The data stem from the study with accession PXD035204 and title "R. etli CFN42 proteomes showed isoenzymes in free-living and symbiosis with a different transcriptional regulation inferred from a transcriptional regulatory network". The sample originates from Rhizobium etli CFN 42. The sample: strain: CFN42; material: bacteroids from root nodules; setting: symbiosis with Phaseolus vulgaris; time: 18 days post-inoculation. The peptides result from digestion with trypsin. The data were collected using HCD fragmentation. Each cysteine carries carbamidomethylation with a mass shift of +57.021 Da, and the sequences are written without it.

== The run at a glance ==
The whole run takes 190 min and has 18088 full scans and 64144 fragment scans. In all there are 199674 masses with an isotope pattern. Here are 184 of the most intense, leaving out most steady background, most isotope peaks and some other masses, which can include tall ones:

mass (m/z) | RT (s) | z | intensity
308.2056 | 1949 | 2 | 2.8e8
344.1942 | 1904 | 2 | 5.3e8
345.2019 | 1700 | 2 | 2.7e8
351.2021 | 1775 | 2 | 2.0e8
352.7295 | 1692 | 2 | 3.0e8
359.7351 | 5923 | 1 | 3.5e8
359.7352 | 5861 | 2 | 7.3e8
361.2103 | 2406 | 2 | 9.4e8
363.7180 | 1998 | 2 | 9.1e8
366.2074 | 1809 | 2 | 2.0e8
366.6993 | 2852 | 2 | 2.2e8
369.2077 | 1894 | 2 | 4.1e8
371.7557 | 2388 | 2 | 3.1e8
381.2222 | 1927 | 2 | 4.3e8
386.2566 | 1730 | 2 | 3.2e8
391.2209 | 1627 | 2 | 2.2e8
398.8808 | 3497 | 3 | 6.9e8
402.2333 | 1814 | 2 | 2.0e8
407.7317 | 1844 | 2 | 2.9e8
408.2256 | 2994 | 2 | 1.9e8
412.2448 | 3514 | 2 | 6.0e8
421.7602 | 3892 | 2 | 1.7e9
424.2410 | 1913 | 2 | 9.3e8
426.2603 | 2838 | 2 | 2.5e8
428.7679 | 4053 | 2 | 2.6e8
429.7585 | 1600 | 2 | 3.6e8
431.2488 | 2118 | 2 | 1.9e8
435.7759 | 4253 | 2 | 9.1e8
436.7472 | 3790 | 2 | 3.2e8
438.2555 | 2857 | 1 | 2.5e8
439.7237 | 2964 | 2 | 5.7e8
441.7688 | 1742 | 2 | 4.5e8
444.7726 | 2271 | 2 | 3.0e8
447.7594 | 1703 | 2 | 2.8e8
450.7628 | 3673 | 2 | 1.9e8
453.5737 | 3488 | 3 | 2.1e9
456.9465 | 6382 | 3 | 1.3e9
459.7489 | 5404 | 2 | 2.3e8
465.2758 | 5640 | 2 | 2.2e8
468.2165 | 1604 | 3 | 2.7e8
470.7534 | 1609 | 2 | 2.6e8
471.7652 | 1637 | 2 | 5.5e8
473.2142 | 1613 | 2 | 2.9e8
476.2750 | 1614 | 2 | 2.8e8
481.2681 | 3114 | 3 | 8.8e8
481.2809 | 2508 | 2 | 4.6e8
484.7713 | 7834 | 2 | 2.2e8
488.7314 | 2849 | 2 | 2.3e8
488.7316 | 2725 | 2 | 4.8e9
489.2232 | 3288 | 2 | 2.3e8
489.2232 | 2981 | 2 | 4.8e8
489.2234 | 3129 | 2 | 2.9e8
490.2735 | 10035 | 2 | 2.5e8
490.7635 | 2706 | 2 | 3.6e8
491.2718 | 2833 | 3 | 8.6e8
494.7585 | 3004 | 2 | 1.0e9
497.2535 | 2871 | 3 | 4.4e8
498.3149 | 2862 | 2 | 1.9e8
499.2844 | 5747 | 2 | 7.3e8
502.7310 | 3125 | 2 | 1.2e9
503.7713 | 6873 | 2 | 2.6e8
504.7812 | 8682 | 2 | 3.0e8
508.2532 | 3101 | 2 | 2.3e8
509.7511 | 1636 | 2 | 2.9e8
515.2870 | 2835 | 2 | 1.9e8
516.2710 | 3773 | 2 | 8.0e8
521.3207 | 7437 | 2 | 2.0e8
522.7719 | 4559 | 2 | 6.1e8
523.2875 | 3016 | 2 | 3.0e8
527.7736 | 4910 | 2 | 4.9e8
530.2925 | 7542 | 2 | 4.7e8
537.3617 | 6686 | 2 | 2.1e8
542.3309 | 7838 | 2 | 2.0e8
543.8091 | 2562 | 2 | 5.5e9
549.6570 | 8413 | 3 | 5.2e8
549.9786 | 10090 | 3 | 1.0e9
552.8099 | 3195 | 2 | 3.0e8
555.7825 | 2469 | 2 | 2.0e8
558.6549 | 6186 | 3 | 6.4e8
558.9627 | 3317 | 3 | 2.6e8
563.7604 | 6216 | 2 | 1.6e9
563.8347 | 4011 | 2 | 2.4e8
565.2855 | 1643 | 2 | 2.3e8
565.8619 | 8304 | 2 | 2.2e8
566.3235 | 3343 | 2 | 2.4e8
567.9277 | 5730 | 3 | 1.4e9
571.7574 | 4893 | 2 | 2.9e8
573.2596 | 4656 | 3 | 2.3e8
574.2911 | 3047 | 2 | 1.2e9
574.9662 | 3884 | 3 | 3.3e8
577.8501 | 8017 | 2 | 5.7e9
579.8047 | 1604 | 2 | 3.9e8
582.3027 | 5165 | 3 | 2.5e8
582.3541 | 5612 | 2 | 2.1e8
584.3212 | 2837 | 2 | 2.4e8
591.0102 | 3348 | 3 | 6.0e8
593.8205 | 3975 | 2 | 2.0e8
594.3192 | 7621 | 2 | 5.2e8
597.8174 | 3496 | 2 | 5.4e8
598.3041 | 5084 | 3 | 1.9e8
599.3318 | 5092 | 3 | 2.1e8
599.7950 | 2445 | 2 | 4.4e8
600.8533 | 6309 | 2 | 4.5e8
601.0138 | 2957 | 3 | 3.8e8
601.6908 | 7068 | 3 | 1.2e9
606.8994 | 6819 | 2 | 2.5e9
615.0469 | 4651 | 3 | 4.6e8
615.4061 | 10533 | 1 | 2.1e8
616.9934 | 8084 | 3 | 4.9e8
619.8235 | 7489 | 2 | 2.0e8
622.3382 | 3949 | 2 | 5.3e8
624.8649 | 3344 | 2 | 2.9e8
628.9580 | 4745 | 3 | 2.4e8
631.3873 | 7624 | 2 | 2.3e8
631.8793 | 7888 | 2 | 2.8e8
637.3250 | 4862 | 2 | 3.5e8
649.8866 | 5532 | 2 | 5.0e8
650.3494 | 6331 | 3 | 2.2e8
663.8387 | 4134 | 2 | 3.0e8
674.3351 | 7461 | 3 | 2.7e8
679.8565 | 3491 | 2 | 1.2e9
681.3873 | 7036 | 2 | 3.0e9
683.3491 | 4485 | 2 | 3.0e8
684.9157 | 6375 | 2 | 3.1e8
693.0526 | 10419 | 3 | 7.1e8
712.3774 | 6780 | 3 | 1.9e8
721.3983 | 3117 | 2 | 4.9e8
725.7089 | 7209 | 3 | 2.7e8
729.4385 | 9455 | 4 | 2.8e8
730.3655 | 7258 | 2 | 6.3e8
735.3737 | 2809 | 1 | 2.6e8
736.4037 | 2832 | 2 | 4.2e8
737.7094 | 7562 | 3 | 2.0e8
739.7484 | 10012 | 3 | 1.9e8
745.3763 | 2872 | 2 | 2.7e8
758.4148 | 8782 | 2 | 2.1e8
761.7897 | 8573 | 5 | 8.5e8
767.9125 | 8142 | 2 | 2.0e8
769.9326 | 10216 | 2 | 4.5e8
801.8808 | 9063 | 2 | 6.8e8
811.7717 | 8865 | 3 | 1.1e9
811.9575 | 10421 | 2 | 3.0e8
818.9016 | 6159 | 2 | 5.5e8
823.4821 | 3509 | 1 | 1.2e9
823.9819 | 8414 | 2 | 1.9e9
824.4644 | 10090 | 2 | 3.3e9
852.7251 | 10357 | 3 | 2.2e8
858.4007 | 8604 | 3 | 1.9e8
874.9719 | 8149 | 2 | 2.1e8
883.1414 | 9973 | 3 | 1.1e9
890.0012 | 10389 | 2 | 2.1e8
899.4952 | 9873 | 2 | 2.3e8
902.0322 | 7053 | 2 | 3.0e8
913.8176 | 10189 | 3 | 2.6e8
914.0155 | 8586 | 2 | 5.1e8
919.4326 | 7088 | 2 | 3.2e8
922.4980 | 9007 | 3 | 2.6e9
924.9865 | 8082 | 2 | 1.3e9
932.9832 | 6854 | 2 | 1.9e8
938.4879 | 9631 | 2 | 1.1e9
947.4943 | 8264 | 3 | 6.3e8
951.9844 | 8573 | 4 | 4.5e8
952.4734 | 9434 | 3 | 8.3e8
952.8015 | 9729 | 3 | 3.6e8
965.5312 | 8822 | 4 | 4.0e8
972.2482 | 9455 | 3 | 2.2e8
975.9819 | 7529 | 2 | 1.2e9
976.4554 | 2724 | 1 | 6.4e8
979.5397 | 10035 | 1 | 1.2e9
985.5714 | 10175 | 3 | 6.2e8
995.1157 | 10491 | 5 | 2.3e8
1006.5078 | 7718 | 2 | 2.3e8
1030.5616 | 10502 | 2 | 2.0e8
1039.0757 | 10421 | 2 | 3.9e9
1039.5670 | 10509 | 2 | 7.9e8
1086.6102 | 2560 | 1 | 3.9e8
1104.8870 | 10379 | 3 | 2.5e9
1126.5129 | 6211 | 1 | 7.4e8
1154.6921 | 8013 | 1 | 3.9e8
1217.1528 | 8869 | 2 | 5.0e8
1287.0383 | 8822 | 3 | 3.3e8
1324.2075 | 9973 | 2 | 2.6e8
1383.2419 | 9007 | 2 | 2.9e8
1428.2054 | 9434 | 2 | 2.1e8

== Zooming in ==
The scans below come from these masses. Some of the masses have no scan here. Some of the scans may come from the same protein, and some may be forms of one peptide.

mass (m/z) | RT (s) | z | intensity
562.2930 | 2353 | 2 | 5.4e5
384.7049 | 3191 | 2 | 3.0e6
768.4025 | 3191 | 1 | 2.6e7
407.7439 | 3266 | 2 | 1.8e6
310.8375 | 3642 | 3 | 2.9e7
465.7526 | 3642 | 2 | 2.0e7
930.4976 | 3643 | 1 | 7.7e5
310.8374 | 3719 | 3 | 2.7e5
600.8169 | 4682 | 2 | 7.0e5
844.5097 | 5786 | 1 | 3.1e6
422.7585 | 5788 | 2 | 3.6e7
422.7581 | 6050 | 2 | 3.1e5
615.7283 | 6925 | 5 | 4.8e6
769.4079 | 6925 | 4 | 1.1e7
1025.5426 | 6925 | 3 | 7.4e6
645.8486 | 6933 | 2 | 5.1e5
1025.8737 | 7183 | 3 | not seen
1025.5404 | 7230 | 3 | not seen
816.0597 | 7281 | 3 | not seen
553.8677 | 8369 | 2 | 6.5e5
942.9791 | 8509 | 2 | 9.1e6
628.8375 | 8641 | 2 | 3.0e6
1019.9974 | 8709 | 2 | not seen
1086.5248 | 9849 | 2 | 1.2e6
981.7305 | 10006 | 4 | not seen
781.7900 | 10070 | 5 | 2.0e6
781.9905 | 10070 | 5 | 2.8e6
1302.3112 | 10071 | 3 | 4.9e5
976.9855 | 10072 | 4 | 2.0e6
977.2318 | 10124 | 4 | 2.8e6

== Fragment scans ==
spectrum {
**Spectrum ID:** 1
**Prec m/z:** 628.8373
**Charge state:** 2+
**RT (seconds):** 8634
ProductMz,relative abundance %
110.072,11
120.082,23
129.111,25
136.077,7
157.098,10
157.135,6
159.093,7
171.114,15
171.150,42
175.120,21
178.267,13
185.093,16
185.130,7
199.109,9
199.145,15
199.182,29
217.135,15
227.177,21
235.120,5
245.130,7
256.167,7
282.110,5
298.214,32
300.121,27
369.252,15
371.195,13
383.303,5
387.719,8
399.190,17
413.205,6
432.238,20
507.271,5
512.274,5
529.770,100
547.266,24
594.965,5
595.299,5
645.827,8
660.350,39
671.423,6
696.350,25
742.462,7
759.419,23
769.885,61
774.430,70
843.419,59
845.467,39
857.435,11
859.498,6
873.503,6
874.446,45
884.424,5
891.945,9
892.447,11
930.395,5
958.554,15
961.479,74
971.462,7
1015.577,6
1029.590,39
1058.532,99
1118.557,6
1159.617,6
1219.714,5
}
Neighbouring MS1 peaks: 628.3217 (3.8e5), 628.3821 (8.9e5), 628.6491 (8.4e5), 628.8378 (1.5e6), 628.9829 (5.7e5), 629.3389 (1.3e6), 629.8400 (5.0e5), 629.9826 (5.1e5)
First choice: VVPSDVLDAWR (very high)
Assigned peaks: {"y1": 175.120, "y3": 432.238, "y4": 547.266, "y5": 660.350, "y6": 759.419, "y7": 874.446, "y8": 961.479, "y9": 1058.532, "y9^2": 529.770, "b2": 199.145, "a2": 171.150, "internal-PSD-H2O": 282.110, "internal-PSD": 300.121, "internal-VPSD": 399.190, "internal-PSDVL": 512.274, "imm. W": 159.093}

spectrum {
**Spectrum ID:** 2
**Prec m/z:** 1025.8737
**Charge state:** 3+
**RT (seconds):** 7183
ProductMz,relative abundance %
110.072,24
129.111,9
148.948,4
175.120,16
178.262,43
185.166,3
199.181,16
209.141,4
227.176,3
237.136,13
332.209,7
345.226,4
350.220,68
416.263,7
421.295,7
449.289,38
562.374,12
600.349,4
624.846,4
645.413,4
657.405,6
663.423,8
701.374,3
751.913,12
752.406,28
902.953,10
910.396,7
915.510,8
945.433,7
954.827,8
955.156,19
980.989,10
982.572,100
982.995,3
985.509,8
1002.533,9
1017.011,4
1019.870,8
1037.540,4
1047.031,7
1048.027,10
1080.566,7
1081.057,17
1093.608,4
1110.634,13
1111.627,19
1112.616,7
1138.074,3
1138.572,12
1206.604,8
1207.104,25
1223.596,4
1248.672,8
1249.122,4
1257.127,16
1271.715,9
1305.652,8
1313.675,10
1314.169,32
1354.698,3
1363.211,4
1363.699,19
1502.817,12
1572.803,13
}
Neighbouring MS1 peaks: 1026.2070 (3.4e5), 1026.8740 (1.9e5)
First choice: VIHVLTHDSIGVGEDGPTHQPVEQLAGLR at M+1 (low) or VIHVLTHDSIGVGEDGPTHQ[Deamidated]PVEQLAGLR (very low)
Assigned peaks, assuming the first: {"y1": 175.120, "y3": 345.226, "y4": 416.263, "y6": 657.405, "y9": 982.572, "y10": 1110.634, "y14": 1502.817, "y14^2": 751.913, "y21^2": 1080.566, "y22^2": 1138.074, "y23^2": 1206.604, "y24^2": 1257.127, "y25^2": 1313.675, "y26^2": 1363.211, "y27^3": 954.827, "b3": 350.220, "b4": 449.289, "b5": 562.374, "b6": 663.423, "b8": 915.510, "b9": 1002.533, "b12": 1271.715, "b15": 1572.803, "b19^2": 982.995, "b20^2": 1047.031, "y10-NH3": 1093.608, "y26-NH3^2": 1354.698, "b6-H2O": 645.413, "a2": 185.166, "a4": 421.295, "parent-NH3^3": 1019.870, "internal-HV-CO": 209.141, "internal-HV": 237.136, "imm. H": 110.072, "y27^3 13C": 955.156, "y22^2 13C": 1138.572, "y23^2 13C": 1207.104, "y25^2 13C": 1314.169}

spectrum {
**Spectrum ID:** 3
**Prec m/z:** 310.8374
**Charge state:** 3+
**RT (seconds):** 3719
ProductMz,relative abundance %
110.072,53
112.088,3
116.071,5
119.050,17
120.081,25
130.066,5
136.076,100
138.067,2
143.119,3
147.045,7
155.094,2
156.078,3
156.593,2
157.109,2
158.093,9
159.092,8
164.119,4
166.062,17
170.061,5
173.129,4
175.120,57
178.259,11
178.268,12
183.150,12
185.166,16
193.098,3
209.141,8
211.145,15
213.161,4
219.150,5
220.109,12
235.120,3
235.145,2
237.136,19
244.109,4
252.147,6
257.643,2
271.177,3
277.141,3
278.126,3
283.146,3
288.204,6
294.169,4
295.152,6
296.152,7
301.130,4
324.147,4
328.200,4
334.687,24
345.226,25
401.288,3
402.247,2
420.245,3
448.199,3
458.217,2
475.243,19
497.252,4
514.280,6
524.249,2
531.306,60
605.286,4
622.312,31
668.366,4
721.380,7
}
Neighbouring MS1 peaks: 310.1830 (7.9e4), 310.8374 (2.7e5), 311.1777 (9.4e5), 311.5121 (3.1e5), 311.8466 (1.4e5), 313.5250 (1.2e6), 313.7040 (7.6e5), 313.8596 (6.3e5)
First choice: YVHWGIR (very high)
Assigned peaks: {"y1": 175.120, "y2": 288.204, "y3": 345.226, "y4": 531.306, "y5": 668.366, "y5^2": 334.687, "y1-H2O": 157.109, "y1-NH3": 158.093, "y2-NH3": 271.177, "y3-NH3": 328.200, "y4-NH3": 514.280, "y4-NH3^2": 257.643, "a2": 235.145, "internal-VH-CO": 209.141, "internal-VH": 237.136, "internal-WG": 244.109, "internal-HW-CO": 296.152, "internal-HW": 324.147, "imm. H": 110.072, "imm. R-NH3": 112.088, "imm. Y": 136.076, "imm. W": 159.092}

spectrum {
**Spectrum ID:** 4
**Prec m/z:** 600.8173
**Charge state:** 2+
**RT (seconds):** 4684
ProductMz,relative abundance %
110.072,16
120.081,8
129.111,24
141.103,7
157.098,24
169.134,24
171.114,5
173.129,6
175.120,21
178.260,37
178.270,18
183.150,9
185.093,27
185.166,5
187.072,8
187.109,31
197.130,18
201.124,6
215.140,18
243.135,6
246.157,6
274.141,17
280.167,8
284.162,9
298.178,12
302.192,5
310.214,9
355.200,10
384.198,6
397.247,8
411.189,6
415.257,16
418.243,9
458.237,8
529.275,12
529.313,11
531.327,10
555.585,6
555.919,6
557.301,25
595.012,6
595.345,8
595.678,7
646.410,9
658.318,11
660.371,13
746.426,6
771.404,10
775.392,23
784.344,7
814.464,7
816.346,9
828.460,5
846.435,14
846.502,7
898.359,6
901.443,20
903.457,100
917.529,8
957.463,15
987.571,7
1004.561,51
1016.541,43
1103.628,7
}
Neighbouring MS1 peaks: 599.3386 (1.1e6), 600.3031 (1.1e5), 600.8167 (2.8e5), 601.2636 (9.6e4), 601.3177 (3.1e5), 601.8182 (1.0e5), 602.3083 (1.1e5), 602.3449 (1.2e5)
First choice: SPLGADEIAATR (very high)
Assigned peaks: {"y1": 175.120, "y4": 418.243, "y5": 531.327, "y6": 660.371, "y7": 775.392, "y8": 846.435, "y9": 903.457, "y10": 1016.541, "y11^2": 557.301, "b2": 185.093, "b3": 298.178, "b4": 355.200, "b3-H2O": 280.167, "a2": 157.098}

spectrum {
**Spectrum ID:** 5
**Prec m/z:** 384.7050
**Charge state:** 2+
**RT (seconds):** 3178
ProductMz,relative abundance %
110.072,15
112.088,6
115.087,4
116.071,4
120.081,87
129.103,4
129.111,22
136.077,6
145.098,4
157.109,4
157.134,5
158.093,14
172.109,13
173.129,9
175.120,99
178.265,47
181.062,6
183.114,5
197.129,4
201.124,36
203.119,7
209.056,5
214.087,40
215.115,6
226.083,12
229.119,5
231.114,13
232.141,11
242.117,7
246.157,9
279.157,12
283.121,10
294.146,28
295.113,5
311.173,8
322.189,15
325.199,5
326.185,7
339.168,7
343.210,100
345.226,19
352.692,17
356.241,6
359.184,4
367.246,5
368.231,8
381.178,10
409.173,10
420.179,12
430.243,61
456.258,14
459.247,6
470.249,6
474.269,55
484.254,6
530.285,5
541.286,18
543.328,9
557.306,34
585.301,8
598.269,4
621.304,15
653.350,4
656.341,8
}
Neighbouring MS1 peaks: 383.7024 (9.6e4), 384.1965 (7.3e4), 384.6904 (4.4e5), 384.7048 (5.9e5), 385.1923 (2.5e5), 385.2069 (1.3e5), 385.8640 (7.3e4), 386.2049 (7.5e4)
First choice: [Gln->pyro-Glu]-QNLSPAR (very high)
Assigned peaks: {"y1": 175.120, "y2": 246.157, "y3": 343.210, "y4": 430.243, "y5": 543.328, "b2": 226.083, "b3": 339.168, "y1-H2O": 157.109, "y1-NH3": 158.093, "y3-H2O": 325.199, "y3-NH3": 326.185, "b2-NH3": 209.056, "b4-NH3": 409.173, "a3": 311.173, "imm. R-NH3": 112.088}

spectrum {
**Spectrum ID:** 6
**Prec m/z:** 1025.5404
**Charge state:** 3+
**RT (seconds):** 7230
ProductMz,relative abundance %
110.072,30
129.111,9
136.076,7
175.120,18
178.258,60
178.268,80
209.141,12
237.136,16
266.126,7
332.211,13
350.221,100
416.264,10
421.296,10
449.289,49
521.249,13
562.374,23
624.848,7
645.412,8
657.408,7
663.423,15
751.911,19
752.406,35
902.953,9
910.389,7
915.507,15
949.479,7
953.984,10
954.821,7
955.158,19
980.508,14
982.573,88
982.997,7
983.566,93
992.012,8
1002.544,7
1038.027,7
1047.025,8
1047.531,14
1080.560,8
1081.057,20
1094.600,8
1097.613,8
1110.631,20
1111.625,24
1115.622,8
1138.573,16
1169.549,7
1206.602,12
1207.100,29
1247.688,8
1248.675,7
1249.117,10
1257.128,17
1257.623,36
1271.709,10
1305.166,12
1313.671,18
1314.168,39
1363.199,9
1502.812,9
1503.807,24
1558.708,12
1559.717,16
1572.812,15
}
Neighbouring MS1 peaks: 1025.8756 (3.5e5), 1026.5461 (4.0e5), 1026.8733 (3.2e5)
First choice: VIHVLTHDSIGVGEDGPTHQPVEQLAGLR (high) or VIHVLTHDSIGVGEDGPTHQPVEQIAGLR (very low)
Assigned peaks, assuming the first: {"y1": 175.120, "y4": 416.264, "y6": 657.408, "y9": 982.573, "y10": 1110.631, "y11": 1247.688, "y14": 1502.812, "y14^2": 751.911, "y19^2": 980.508, "y21^2": 1080.560, "y23^2": 1206.602, "y24^2": 1257.128, "y25^2": 1313.671, "y26^2": 1363.199, "y27^3": 954.821, "b3": 350.221, "b4": 449.289, "b5": 562.374, "b6": 663.423, "b6^2": 332.211, "b8": 915.507, "b9": 1002.544, "b10": 1115.622, "b12": 1271.709, "b15": 1572.812, "b19^2": 982.997, "b20^2": 1047.025, "y25-NH3^2": 1305.166, "b6-H2O": 645.412, "b10-H2O": 1097.613, "b20-H2O^2": 1038.027, "a4": 421.296, "internal-HV-CO": 209.141, "internal-HV": 237.136, "internal-HQ": 266.126, "imm. H": 110.072, "y27^3 13C": 955.158, "b20^2 13C": 1047.531, "y10 13C": 1111.625, "y23^2 13C": 1207.100, "y24^2 13C": 1257.623, "y25^2 13C": 1314.168}

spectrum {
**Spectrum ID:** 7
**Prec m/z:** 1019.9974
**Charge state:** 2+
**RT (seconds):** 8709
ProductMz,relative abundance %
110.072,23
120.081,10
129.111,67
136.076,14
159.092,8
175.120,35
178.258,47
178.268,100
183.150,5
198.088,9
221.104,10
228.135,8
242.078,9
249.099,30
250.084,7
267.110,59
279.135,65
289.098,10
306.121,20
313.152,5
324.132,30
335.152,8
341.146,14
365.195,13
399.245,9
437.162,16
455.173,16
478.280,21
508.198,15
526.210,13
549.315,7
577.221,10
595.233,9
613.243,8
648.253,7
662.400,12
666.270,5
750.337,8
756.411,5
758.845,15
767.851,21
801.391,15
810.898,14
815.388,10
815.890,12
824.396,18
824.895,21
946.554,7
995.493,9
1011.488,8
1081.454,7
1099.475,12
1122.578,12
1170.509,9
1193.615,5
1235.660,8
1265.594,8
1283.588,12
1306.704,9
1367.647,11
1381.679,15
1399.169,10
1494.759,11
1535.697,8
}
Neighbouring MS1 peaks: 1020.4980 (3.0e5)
First choice: EHGMASAMNGIALHGGLIPY (very high)
Assigned peaks: {"y2": 279.135, "y7": 756.411, "b2": 267.110, "b3": 324.132, "b4": 455.173, "b5": 526.210, "b6": 613.243, "b11": 1099.475, "b12": 1170.509, "b13": 1283.588, "b16^2": 767.851, "b17^2": 824.396, "b2-H2O": 249.099, "b3-H2O": 306.121, "b4-H2O": 437.162, "b5-H2O": 508.198, "b6-H2O": 595.233, "b7-H2O": 666.270, "b11-H2O": 1081.454, "b13-H2O": 1265.594, "b16-H2O^2": 758.845, "b17-H2O^2": 815.388, "parent-NH3^2": 1011.488, "internal-GGL": 228.135, "internal-LHGG": 365.195, "imm. H": 110.072, "imm. Y": 136.076, "b17-H2O^2 13C": 815.890, "b17^2 13C": 824.895}

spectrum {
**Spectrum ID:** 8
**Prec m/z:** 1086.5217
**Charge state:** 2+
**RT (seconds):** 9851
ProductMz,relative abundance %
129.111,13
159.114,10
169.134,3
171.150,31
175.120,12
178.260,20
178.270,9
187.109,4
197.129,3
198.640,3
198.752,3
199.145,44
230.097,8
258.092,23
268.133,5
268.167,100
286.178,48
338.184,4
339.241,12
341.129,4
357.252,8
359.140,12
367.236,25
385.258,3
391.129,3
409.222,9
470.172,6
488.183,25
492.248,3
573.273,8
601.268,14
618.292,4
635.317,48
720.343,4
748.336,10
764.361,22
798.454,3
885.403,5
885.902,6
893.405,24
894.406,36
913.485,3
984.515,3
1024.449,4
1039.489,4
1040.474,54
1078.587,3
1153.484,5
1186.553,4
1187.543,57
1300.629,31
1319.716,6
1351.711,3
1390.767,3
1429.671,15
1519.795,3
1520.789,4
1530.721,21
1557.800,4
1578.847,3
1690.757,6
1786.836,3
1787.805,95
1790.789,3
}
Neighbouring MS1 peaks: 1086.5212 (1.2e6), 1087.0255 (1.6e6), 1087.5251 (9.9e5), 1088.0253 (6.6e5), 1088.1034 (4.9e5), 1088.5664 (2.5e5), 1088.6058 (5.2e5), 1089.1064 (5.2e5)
First choice: VVSVPCTELFFEQ[Deamidated]PEAYR (very high)
Assigned peaks: {"y1": 175.120, "y2": 338.184, "y3": 409.222, "y5": 635.317, "y6": 764.361, "y7": 893.405, "y8": 1040.474, "y9": 1187.543, "y10": 1300.629, "y11": 1429.671, "y12": 1530.721, "y13": 1690.757, "y14": 1787.805, "y14^2": 894.406, "b2": 199.145, "b3": 286.178, "y5-NH3": 618.292, "y14-H2O^2": 885.403, "b3-H2O": 268.167, "b4-H2O": 367.236, "a2": 171.150, "internal-VS-CO": 159.114, "internal-VP-CO": 169.134, "internal-VS": 187.109, "internal-VP": 197.129, "internal-PC-CO": 230.097, "internal-PC": 258.092, "internal-PCT-H2O": 341.129, "internal-PCT": 359.140, "internal-CTE": 391.129, "internal-PCTE": 488.183, "internal-PCTEL": 601.268, "internal-PCTELF": 748.336, "y14-H2O^2 13C": 885.902}

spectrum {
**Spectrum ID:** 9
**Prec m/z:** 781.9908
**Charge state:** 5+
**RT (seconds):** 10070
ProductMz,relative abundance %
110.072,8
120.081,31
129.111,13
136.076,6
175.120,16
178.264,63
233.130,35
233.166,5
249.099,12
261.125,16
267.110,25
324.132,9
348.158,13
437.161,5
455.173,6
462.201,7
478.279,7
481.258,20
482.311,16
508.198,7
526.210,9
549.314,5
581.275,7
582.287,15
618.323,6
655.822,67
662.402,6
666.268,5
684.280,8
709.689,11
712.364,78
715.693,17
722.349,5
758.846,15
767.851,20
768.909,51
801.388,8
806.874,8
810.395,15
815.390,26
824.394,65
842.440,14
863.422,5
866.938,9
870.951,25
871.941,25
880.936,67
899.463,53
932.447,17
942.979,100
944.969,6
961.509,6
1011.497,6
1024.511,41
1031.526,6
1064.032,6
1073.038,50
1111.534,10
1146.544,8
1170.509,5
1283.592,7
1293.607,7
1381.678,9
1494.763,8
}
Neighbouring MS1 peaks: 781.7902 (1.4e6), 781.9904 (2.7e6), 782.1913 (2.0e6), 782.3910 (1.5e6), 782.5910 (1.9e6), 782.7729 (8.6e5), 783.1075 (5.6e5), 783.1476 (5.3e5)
First choice: EHGMASAMNGIALHGGLIPYSGGFLIFSDYCRPPIR at M+1 (very high)
Assigned peaks: {"y1": 175.120, "y4": 482.311, "y7": 961.509, "y7^2": 481.258, "y9^2": 582.287, "y10^2": 655.822, "y11^2": 712.364, "y12^2": 768.909, "y13^2": 842.440, "y14^2": 870.951, "y15^2": 899.463, "y16^2": 942.979, "y17^2": 1024.511, "y18^2": 1073.038, "y18^3": 715.693, "b2": 267.110, "b3": 324.132, "b4": 455.173, "b5": 526.210, "b7": 684.280, "b12": 1170.509, "b13": 1283.592, "b16^2": 767.851, "b17^2": 824.394, "b18^2": 880.936, "b22^3": 722.349, "b23^2": 1111.534, "y9-NH3": 1146.544, "y10-NH3": 1293.607, "y18-H2O^2": 1064.032, "b2-H2O": 249.099, "b4-H2O": 437.161, "b5-H2O": 508.198, "b7-H2O": 666.268, "b16-H2O^2": 758.846, "b17-H2O^2": 815.390, "internal-PY-CO": 233.130, "internal-PY": 261.125, "internal-PYS": 348.158, "internal-PYSGG": 462.201, "imm. H": 110.072, "imm. F": 120.081, "imm. Y": 136.076}

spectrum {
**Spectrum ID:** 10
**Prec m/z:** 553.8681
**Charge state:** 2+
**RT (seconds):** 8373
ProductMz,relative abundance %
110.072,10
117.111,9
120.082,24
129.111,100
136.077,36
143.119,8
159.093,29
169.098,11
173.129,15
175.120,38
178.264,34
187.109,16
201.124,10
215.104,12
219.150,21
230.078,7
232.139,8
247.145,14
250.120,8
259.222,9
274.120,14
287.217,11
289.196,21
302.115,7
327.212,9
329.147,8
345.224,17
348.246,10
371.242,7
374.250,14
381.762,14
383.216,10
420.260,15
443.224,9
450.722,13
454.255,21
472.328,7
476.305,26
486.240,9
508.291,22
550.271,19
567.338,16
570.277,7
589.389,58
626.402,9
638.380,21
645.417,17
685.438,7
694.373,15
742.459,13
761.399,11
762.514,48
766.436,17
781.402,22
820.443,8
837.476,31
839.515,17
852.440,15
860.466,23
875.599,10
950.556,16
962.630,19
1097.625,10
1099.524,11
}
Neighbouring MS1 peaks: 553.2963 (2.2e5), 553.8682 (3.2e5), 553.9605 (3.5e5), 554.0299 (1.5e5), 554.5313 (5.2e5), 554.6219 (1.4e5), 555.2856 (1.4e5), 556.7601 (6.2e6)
First choice: no peptide assigned

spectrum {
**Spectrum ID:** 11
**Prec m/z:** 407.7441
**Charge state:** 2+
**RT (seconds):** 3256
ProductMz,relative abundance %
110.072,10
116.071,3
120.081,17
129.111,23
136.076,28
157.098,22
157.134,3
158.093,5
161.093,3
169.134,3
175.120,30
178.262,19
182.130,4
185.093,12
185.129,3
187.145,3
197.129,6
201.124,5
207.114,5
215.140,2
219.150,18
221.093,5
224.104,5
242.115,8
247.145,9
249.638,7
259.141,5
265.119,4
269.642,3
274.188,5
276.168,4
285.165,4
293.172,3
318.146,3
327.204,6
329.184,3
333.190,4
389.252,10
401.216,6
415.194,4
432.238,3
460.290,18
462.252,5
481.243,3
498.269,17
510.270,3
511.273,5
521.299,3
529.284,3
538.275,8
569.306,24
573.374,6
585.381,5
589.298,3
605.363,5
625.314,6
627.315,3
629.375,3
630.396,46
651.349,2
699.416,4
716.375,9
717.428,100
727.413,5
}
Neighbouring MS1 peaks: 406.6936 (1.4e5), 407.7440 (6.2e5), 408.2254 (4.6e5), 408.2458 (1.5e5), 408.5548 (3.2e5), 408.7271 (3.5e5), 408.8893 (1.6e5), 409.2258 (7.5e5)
First choice: PSGLALTR (very high)
Assigned peaks: {"y1": 175.120, "y2": 276.168, "y3": 389.252, "y4": 460.290, "y5": 573.374, "y6": 630.396, "y7": 717.428, "b2": 185.093, "b3": 242.115, "y1-NH3": 158.093, "y2-NH3": 259.141, "y7-H2O": 699.416, "b3-H2O": 224.104, "a2": 157.098, "internal-LA-CO": 157.134, "internal-LA": 185.129, "internal-LT-CO": 187.145, "internal-LT-H2O": 197.129, "internal-LT": 215.140, "internal-SGLA": 329.184}

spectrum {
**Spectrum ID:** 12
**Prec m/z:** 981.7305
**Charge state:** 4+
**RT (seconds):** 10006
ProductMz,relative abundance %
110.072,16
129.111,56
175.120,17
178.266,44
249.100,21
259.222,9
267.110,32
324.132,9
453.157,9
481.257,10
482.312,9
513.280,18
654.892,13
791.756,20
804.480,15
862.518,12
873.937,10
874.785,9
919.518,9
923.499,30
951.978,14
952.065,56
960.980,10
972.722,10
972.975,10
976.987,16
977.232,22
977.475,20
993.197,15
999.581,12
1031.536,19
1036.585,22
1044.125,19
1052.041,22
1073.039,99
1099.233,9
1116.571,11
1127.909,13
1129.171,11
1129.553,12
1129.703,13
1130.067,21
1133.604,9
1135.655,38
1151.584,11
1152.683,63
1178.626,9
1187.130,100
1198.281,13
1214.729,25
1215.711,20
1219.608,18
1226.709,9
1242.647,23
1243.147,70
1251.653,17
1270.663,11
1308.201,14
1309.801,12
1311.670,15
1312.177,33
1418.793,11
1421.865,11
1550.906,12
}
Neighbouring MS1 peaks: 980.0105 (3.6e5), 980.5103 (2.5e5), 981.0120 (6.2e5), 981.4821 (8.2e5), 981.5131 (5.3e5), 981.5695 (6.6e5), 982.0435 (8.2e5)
First choice: EHGM[Oxidation]ASAMN[Deamidated]GIALHGGLIPYSGGFLIFSDYCRPPIR at M+2 (high)
Assigned peaks: {"y1": 175.120, "y4": 482.312, "y7^2": 481.257, "y18^2": 1073.039, "y22^2": 1243.147, "y23^2": 1311.670, "y23^3": 874.785, "b2": 267.110, "b3": 324.132, "b2-H2O": 249.100, "b4-H2O": 453.157, "imm. H": 110.072, "y23^2 13C": 1312.177}

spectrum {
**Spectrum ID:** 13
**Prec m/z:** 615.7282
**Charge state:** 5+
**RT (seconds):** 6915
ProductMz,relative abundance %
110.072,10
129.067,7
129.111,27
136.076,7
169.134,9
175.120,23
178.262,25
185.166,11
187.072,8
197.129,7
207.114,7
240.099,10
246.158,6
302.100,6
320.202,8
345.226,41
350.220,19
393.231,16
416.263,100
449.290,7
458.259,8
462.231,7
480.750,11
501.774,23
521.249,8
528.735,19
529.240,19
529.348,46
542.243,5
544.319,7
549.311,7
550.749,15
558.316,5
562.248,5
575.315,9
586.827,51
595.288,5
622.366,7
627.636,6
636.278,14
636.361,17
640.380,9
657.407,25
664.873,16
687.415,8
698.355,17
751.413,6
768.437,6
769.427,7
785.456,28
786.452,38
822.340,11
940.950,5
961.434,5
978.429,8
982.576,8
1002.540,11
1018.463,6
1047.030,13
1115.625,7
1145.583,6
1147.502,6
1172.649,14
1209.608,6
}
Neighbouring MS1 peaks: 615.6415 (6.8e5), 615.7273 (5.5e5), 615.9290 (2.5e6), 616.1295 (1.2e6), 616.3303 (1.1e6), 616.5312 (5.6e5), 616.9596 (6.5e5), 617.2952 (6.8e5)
Same neutral mass as scan 6, in a different charge state, but 5 min earlier. The peaks in common include scan 6's b4, b9, b10, b20^2, y1, y4, y6 and y9.
First choice: VIHVLTHDSIGVGEDGPTHQPVEQLAGLR (high) or VIHVLTHDSIGVGEDGPTHQPVEQIAGLR (very low)
Assigned peaks, assuming the first: {"y1": 175.120, "y3": 345.226, "y4": 416.263, "y5": 529.348, "y6": 657.407, "y7": 786.452, "y9": 982.576, "b3": 350.220, "b4": 449.290, "b8^2": 458.259, "b9": 1002.540, "b9^2": 501.774, "b10": 1115.625, "b10^2": 558.316, "b11": 1172.649, "b11^2": 586.827, "b12^2": 636.361, "b13^2": 664.873, "b20^2": 1047.030, "b20^3": 698.355, "b23^2": 1209.608, "y6-NH3": 640.380, "y7-H2O": 768.437, "y7-NH3": 769.427, "b10-H2O^2": 549.311, "a2": 185.166, "internal-AG": 129.067, "internal-PV-CO": 169.134, "internal-GE": 187.072, "internal-PV": 197.129, "internal-GED": 302.100, "imm. H": 110.072}

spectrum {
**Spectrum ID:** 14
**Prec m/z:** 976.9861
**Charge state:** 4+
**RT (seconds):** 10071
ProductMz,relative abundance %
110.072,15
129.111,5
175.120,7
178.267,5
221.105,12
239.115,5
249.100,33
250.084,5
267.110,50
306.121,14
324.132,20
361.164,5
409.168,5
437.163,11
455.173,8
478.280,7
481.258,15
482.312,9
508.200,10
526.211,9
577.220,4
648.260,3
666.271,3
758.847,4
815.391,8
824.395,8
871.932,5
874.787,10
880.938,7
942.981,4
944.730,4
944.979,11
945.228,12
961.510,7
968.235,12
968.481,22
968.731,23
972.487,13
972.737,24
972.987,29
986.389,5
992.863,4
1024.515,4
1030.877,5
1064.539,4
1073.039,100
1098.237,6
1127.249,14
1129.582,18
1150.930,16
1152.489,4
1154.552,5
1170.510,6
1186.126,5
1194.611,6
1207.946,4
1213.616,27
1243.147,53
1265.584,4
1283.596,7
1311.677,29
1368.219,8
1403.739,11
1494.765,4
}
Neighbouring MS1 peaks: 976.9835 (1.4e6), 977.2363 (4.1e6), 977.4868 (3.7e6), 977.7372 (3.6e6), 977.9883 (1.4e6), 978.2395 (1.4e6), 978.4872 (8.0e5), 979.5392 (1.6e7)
Relative to scan 7, this peptide measures about 1865.94 Da heavier. Recurring here: that scan's b2, b3, b4, b5, b12, b13 and b17^2.
First choice: EHGMASAMNGIALHGGLIPYSGGFLIFSDYCRPPIR (very high)
Assigned peaks: {"y1": 175.120, "y4": 482.312, "y7": 961.510, "y7^2": 481.258, "y16^2": 942.981, "y17^2": 1024.515, "y18^2": 1073.039, "y19^2": 1129.582, "y20^2": 1186.126, "y22^2": 1243.147, "y23^2": 1311.677, "y23^3": 874.787, "y24^2": 1368.219, "y25^2": 1403.739, "y27^3": 992.863, "y28^3": 1030.877, "y30^3": 1098.237, "y31^3": 1127.249, "y32^3": 1150.930, "y33^3": 1194.611, "y34^3": 1213.616, "y35^4": 944.730, "b2": 267.110, "b3": 324.132, "b4": 455.173, "b5": 526.211, "b10": 986.389, "b12": 1170.510, "b13": 1283.596, "b17^2": 824.395, "b18^2": 880.938, "b2-H2O": 249.100, "b3-H2O": 306.121, "b4-H2O": 437.163, "b5-H2O": 508.200, "b7-H2O": 666.271, "b12-H2O": 1152.489, "b13-H2O": 1265.584, "b16-H2O^2": 758.847, "b17-H2O^2": 815.391, "b18-H2O^2": 871.932, "a2": 239.115, "parent-H2O^4": 972.487, "parent-NH3^4": 972.737, "imm. H": 110.072, "y35^4 13C": 944.979, "y35^4 13C2": 945.228, "parent-NH3^4 13C": 972.987}

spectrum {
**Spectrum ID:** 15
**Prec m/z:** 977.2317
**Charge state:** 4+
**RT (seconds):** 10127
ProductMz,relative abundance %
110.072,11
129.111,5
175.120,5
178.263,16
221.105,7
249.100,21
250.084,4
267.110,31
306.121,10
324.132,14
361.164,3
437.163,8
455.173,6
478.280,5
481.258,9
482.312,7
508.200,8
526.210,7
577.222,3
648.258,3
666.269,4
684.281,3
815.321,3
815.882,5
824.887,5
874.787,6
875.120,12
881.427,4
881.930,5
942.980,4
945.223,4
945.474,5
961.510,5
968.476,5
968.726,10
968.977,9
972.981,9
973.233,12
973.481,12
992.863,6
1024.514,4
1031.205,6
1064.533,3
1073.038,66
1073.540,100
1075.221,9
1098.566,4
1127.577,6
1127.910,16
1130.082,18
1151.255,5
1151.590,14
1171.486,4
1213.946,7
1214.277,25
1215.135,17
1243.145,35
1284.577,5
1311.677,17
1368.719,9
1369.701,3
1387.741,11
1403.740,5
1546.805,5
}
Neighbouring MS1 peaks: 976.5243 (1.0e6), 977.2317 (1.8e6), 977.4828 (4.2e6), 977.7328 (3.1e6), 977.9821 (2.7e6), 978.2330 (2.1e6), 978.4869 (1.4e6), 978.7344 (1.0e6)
Against scan 14, the neutral mass is about 0.98 Da heavier. The peaks in common include scan 14's y16^2, y17^2, y18^2, y22^2, y23^2, y23^3, y25^2 and y27^3. Shifted by that mass, divided by the ion's charge: that scan's b12 to 1171.486, b13 to 1284.577, b17^2 to 824.887, b18^2 to 881.427, y28^3 to 1031.205.
First choice: EHGMASAMN[Deamidated]GIALHGGLIPYSGGFLIFSDYCRPPIR (high)
Assigned peaks: {"y1": 175.120, "y4": 482.312, "y7": 961.510, "y7^2": 481.258, "y16^2": 942.980, "y17^2": 1024.514, "y18^2": 1073.038, "y22^2": 1243.145, "y23^2": 1311.677, "y23^3": 874.787, "y25^2": 1403.740, "y27^3": 992.863, "y28^3": 1031.205, "y30^3": 1098.566, "y31^3": 1127.577, "y32^3": 1151.255, "y34^3": 1213.946, "b2": 267.110, "b3": 324.132, "b4": 455.173, "b5": 526.210, "b7": 684.281, "b8": 815.321, "b12": 1171.486, "b13": 1284.577, "b17^2": 824.887, "b18^2": 881.427, "y18-NH3^2": 1064.533, "b2-H2O": 249.100, "b3-H2O": 306.121, "b4-H2O": 437.163, "b5-H2O": 508.200, "b7-H2O": 666.269, "b17-H2O^2": 815.882, "parent-NH3^4": 972.981, "imm. H": 110.072, "y23^3 13C": 875.120, "b18^2 13C": 881.930, "parent-NH3^4 13C": 973.233, "parent-NH3^4 13C2": 973.481, "y18^2 13C": 1073.540, "y31^3 13C": 1127.910, "y32^3 13C": 1151.590, "y34^3 13C": 1214.277}

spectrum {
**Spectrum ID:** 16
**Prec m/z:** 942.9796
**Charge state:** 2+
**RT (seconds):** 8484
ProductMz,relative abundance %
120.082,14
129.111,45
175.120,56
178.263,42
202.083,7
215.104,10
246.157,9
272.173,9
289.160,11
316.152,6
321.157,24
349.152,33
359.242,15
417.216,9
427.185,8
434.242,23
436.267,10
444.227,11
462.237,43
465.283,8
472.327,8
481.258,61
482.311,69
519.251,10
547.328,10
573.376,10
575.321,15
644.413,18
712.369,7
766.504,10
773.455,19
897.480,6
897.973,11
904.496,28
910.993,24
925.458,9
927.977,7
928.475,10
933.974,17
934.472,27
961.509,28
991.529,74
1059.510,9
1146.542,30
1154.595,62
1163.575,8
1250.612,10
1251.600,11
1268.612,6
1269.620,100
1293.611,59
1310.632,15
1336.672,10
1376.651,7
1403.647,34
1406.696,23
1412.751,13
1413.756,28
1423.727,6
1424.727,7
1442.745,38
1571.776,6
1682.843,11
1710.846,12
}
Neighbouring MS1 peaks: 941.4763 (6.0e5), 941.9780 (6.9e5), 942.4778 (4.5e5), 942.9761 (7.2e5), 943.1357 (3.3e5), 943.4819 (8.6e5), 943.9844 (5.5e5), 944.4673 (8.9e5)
Compared with scan 14, the neutral mass is about 2019.97 Da lighter. The peaks in common include that scan's y1, y4 and y7.
First choice: SGGFLIFSDYCRPPIR (very high)
Assigned peaks: {"y1": 175.120, "y4": 482.311, "y7": 961.509, "y9": 1163.575, "y10": 1310.632, "y11": 1423.727, "y11^2": 712.369, "b3": 202.083, "b4": 349.152, "b5": 462.237, "b6": 575.321, "b12": 1403.647, "b15": 1710.846, "y4-NH3": 465.283, "y8-NH3": 1059.510, "y9-NH3": 1146.542, "y10-NH3": 1293.611, "y11-NH3": 1406.696, "b5-H2O": 444.227, "a4": 321.157, "a5": 434.242, "a6": 547.328, "a15": 1682.843, "parent-H2O^2": 933.974, "parent-NH3^2": 934.472, "imm. F": 120.082, "y11 13C": 1424.727}

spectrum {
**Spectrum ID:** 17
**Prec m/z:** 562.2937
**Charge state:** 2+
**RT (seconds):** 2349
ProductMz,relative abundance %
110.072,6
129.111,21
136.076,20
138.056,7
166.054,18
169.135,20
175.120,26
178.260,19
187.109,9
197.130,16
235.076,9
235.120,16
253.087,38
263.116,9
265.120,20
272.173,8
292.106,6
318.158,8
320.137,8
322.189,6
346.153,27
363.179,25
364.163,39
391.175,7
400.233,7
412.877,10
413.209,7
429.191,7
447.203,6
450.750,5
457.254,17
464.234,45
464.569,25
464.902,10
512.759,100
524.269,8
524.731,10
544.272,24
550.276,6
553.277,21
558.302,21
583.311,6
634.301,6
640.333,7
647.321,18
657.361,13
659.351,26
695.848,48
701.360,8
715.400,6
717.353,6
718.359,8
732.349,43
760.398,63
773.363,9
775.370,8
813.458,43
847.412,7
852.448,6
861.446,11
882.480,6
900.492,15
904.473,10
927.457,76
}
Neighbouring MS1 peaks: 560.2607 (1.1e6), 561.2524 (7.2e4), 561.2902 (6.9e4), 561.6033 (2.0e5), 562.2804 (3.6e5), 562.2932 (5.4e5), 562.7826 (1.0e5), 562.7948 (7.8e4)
First choice: VPPETAEGAPR (very high)
Assigned peaks: {"y1": 175.120, "y2": 272.173, "y4": 400.233, "y7": 701.360, "y9": 927.457, "y9^2": 464.234, "y10^2": 512.759, "b2": 197.130, "b5": 524.269, "a2": 169.135}

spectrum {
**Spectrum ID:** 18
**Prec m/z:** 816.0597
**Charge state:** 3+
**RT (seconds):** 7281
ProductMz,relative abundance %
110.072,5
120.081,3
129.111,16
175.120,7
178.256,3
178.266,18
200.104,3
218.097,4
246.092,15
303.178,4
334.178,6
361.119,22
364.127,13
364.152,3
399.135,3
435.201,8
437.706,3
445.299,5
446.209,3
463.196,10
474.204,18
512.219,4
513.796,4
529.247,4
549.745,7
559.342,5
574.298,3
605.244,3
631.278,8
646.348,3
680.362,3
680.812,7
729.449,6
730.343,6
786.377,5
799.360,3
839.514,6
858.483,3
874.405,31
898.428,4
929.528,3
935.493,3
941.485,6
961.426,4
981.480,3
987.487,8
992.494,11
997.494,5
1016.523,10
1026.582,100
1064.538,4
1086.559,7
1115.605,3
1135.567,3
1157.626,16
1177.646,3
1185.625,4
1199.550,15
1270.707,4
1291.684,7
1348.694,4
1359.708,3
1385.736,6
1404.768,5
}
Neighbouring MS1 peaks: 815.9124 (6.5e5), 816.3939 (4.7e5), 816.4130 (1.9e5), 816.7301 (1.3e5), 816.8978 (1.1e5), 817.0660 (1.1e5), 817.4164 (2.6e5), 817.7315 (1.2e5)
First choice: [Gln->pyro-Glu]-QDHVPQAAMHYVVLPGSASGENR (high)
Assigned peaks: {"y1": 175.120, "y9": 874.405, "y9^2": 437.706, "y10": 987.487, "y11": 1086.559, "y12": 1185.625, "y13": 1348.694, "y19^2": 992.494, "b3": 364.127, "b4": 463.196, "b9": 961.426, "b10^2": 549.745, "b11^2": 631.278, "b12^2": 680.812, "b13^2": 730.343, "a4": 435.201, "imm. H": 110.072}

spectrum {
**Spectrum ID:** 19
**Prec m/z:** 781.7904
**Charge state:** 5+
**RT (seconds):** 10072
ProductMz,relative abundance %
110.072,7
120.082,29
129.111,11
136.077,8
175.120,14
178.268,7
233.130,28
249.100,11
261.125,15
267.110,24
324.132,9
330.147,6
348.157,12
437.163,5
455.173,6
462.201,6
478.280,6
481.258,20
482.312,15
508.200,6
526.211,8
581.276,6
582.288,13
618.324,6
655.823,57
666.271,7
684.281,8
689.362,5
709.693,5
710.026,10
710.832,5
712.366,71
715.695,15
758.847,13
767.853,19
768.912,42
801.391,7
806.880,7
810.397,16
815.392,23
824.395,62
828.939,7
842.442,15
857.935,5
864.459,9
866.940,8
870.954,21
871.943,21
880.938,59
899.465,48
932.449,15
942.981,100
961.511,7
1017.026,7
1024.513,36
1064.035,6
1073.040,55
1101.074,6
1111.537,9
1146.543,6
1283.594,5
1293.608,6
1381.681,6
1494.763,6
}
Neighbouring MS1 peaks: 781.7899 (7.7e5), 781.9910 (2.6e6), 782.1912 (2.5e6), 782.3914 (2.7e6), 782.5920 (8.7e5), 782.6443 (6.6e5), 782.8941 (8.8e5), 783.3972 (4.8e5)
The same neutral mass as scan 14, in a different charge state and at about the same time. Recurring here: scan 14's b18^2, y1, y4, y7, y7^2, y16^2, y17^2 and y18^2.
First choice: EHGMASAMNGIALHGGLIPYSGGFLIFSDYCRPPIR (very high)
Assigned peaks: {"y1": 175.120, "y4": 482.312, "y7": 961.511, "y7^2": 481.258, "y9^2": 582.288, "y10^2": 655.823, "y11^2": 712.366, "y12^2": 768.912, "y13^2": 842.442, "y14^2": 870.954, "y15^2": 899.465, "y16^2": 942.981, "y17^2": 1024.513, "y18^2": 1073.040, "y18^3": 715.695, "b2": 267.110, "b3": 324.132, "b4": 455.173, "b5": 526.211, "b7": 684.281, "b13": 1283.594, "b14^2": 710.832, "b16^2": 767.853, "b17^2": 824.395, "b18^2": 880.938, "b23^2": 1111.537, "y9-NH3": 1146.543, "y10-NH3": 1293.608, "y18-H2O^2": 1064.035, "b2-H2O": 249.100, "b4-H2O": 437.163, "b5-H2O": 508.200, "b7-H2O": 666.271, "b16-H2O^2": 758.847, "b17-H2O^2": 815.392, "internal-PY-CO": 233.130, "internal-PY": 261.125, "internal-PYS-H2O": 330.147, "internal-PYS": 348.157, "internal-PYSGG": 462.201, "imm. H": 110.072, "imm. F": 120.082, "imm. Y": 136.077}

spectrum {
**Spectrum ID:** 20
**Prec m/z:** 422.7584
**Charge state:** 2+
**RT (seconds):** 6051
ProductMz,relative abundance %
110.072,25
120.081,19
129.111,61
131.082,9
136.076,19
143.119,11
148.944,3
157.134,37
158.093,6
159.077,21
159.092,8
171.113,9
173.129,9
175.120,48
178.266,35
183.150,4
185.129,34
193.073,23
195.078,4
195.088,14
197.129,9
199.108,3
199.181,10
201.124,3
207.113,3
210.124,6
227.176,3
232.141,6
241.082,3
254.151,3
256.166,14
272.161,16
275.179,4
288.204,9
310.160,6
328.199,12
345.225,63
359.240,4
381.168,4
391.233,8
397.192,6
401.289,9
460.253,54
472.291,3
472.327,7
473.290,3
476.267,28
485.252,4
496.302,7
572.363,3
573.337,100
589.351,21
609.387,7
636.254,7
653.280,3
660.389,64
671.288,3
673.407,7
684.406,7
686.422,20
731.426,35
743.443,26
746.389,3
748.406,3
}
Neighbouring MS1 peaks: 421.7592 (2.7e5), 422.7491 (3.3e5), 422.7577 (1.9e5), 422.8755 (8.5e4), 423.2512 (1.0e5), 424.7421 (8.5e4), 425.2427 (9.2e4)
First choice: LAALMGIR (very high)
Assigned peaks: {"y1": 175.120, "y2": 288.204, "y3": 345.225, "y4": 476.267, "y5": 589.351, "y6": 660.389, "y7": 731.426, "b2": 185.129, "b3": 256.166, "y1-NH3": 158.093, "y3-NH3": 328.199, "a2": 157.134}

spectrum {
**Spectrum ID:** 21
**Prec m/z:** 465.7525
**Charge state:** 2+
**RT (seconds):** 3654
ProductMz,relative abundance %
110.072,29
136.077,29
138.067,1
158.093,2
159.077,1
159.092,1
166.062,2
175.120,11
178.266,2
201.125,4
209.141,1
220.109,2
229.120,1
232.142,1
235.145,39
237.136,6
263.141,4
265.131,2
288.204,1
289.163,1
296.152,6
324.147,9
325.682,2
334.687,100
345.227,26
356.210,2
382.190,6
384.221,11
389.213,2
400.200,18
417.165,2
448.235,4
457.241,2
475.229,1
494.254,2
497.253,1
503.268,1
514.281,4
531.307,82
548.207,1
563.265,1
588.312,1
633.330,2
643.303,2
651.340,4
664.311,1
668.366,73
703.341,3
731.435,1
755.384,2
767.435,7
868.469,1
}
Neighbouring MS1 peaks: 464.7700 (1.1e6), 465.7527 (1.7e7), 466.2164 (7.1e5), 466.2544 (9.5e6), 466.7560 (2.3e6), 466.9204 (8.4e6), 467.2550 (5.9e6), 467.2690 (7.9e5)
Same neutral mass as scan 3, at another charge. Shared peaks include scan 3's y1, y2, y3, y4, y5 and y5^2.
First choice: YVHWGIR (very high)
Assigned peaks: {"y1": 175.120, "y2": 288.204, "y3": 345.227, "y4": 531.307, "y5": 668.366, "y5^2": 334.687, "y6": 767.435, "y6^2": 384.221, "b2": 263.141, "b3": 400.200, "b5": 643.303, "y1-NH3": 158.093, "y4-NH3": 514.281, "y5-NH3": 651.340, "b3-H2O": 382.190, "a2": 235.145, "parent-NH3^2": 457.241, "internal-VH-CO": 209.141, "internal-VH": 237.136, "internal-HW-CO": 296.152, "internal-HW": 324.147, "internal-HWGI": 494.254, "imm. H": 110.072, "imm. Y": 136.077, "imm. W": 159.092}

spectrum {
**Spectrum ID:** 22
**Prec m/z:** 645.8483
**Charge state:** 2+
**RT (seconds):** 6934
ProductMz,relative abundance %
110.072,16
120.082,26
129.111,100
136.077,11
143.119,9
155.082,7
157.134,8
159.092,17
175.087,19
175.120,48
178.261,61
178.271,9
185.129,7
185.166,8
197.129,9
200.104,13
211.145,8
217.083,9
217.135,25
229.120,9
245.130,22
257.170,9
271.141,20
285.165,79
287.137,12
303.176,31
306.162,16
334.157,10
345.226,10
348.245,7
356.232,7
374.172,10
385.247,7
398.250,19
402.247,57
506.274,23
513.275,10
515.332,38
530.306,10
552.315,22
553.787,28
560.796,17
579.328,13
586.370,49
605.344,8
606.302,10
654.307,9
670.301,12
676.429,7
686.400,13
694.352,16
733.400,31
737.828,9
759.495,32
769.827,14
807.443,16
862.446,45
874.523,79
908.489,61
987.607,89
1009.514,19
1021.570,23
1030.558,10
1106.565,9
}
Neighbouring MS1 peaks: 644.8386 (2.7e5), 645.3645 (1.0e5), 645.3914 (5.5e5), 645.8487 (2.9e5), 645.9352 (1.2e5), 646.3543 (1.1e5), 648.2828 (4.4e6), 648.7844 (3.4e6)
First choice: LAPFEGAVPAYR (very high)
Assigned peaks: {"y1": 175.120, "y4": 506.274, "y5": 605.344, "y7": 733.400, "y8": 862.446, "y9": 1009.514, "y10": 1106.565, "y10^2": 553.787, "b2": 185.129, "a2": 157.134, "imm. F": 120.082, "imm. Y": 136.077}

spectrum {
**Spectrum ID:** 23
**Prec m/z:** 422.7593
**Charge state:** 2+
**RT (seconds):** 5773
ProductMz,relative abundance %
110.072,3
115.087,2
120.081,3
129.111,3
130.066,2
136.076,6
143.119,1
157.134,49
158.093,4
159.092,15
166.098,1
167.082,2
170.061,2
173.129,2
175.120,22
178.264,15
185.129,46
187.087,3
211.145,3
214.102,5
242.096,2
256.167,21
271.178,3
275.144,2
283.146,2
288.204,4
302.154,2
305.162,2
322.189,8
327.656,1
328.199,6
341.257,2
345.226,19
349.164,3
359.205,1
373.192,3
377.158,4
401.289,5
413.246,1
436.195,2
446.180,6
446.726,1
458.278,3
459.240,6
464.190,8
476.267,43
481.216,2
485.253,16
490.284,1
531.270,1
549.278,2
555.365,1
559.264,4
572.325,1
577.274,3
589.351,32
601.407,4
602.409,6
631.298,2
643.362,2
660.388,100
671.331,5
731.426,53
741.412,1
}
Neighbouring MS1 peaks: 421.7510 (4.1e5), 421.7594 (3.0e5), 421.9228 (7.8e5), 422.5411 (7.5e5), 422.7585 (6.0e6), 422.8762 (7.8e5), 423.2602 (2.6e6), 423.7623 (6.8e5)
Same precursor as scan 20, but 5 min earlier. Recurring here: that scan's b3, y1, y2, y3, y4, y5, y6 and y7.
First choice: LAALMGIR (very high)
Assigned peaks: {"y1": 175.120, "y2": 288.204, "y3": 345.226, "y4": 476.267, "y5": 589.351, "y6": 660.388, "y7": 731.426, "b2": 185.129, "b3": 256.167, "y1-NH3": 158.093, "y2-NH3": 271.178, "y3-NH3": 328.199, "y4-NH3": 459.240, "y5-NH3": 572.325, "y6-NH3": 643.362, "y6-NH3^2": 322.189, "a2": 157.134, "internal-LMG": 302.154, "internal-ALMG": 373.192}

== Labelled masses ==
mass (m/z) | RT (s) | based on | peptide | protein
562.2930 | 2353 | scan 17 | VPPETAEGAPR | Probable transcriptional regulator protein, AraC family (Q2K703)
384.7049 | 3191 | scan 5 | [Gln->pyro-Glu]-QNLSPAR | tkt
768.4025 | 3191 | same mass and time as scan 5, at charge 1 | [Gln->pyro-Glu]-QNLSPAR | tkt
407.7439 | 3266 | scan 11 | PSGLALTR | tkt
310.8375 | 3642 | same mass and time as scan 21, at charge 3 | YVHWGIR | tkt
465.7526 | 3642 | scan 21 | YVHWGIR | tkt
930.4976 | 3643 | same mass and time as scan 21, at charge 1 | YVHWGIR | tkt
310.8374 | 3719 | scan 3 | YVHWGIR | tkt
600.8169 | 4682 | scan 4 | SPLGADEIAATR | tkt
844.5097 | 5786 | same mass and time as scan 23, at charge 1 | LAALMGIR | tkt
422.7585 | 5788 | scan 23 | LAALMGIR | tkt
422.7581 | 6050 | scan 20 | LAALMGIR | tkt
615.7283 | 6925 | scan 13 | VIHVLTHDSIGVGEDGPTHQPVEQLAGLR | tkt
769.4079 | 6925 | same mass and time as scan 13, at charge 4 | VIHVLTHDSIGVGEDGPTHQPVEQLAGLR | tkt
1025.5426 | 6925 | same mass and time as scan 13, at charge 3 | VIHVLTHDSIGVGEDGPTHQPVEQLAGLR | tkt
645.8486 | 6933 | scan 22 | LAPFEGAVPAYR | Probable transcriptional regulator protein, AraC family (Q2K703)
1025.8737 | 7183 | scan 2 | VIHVLTHDSIGVGEDGPTHQPVEQLAGLR at M+1 (uncertain) | tkt
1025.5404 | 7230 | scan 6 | VIHVLTHDSIGVGEDGPTHQPVEQLAGLR | tkt
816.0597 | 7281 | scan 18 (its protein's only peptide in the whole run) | [Gln->pyro-Glu]-QDHVPQAAMHYVVLPGSASGENR | Hypothetical conserved protein (Q2KE69) (rests on one peptide)
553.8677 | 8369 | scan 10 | not assigned | -
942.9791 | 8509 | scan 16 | SGGFLIFSDYCRPPIR | tkt
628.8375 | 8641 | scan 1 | VVPSDVLDAWR | tkt
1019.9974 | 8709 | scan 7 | EHGMASAMNGIALHGGLIPY | tkt
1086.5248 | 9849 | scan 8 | VVSVPCTELFFEQ[Deamidated]PEAYR | tkt
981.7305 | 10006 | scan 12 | EHGM[Oxidation]ASAMN[Deamidated]GIALHGGLIPYSGGFLIFSDYCRPPIR at M+2 | tkt
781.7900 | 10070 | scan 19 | EHGMASAMNGIALHGGLIPYSGGFLIFSDYCRPPIR | tkt
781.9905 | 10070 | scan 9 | EHGMASAMNGIALHGGLIPYSGGFLIFSDYCRPPIR at M+1 | tkt
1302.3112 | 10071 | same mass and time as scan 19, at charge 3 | EHGMASAMNGIALHGGLIPYSGGFLIFSDYCRPPIR | tkt
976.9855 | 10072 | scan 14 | EHGMASAMNGIALHGGLIPYSGGFLIFSDYCRPPIR | tkt
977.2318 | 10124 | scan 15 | EHGMASAMN[Deamidated]GIALHGGLIPYSGGFLIFSDYCRPPIR | tkt

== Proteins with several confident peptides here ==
- Scans 1, 2, 3, 4, 5, 6, 7, 8, 9, 11, 12, 13, 14, 15, 16, 19, 20, 21 and 23: 11 peptides of Transketolase (tkt, Q2K4I5). These scans cover residues 253-264, 275-285, 391-470, 500-514 and 566-583 of its 648 residues.
- Scans 17 and 22: 2 peptides of Probable transcriptional regulator protein, AraC family (RHE_CH02611, Q2K703). These scans cover residues 142-153 and 211-221 of its 335 residues.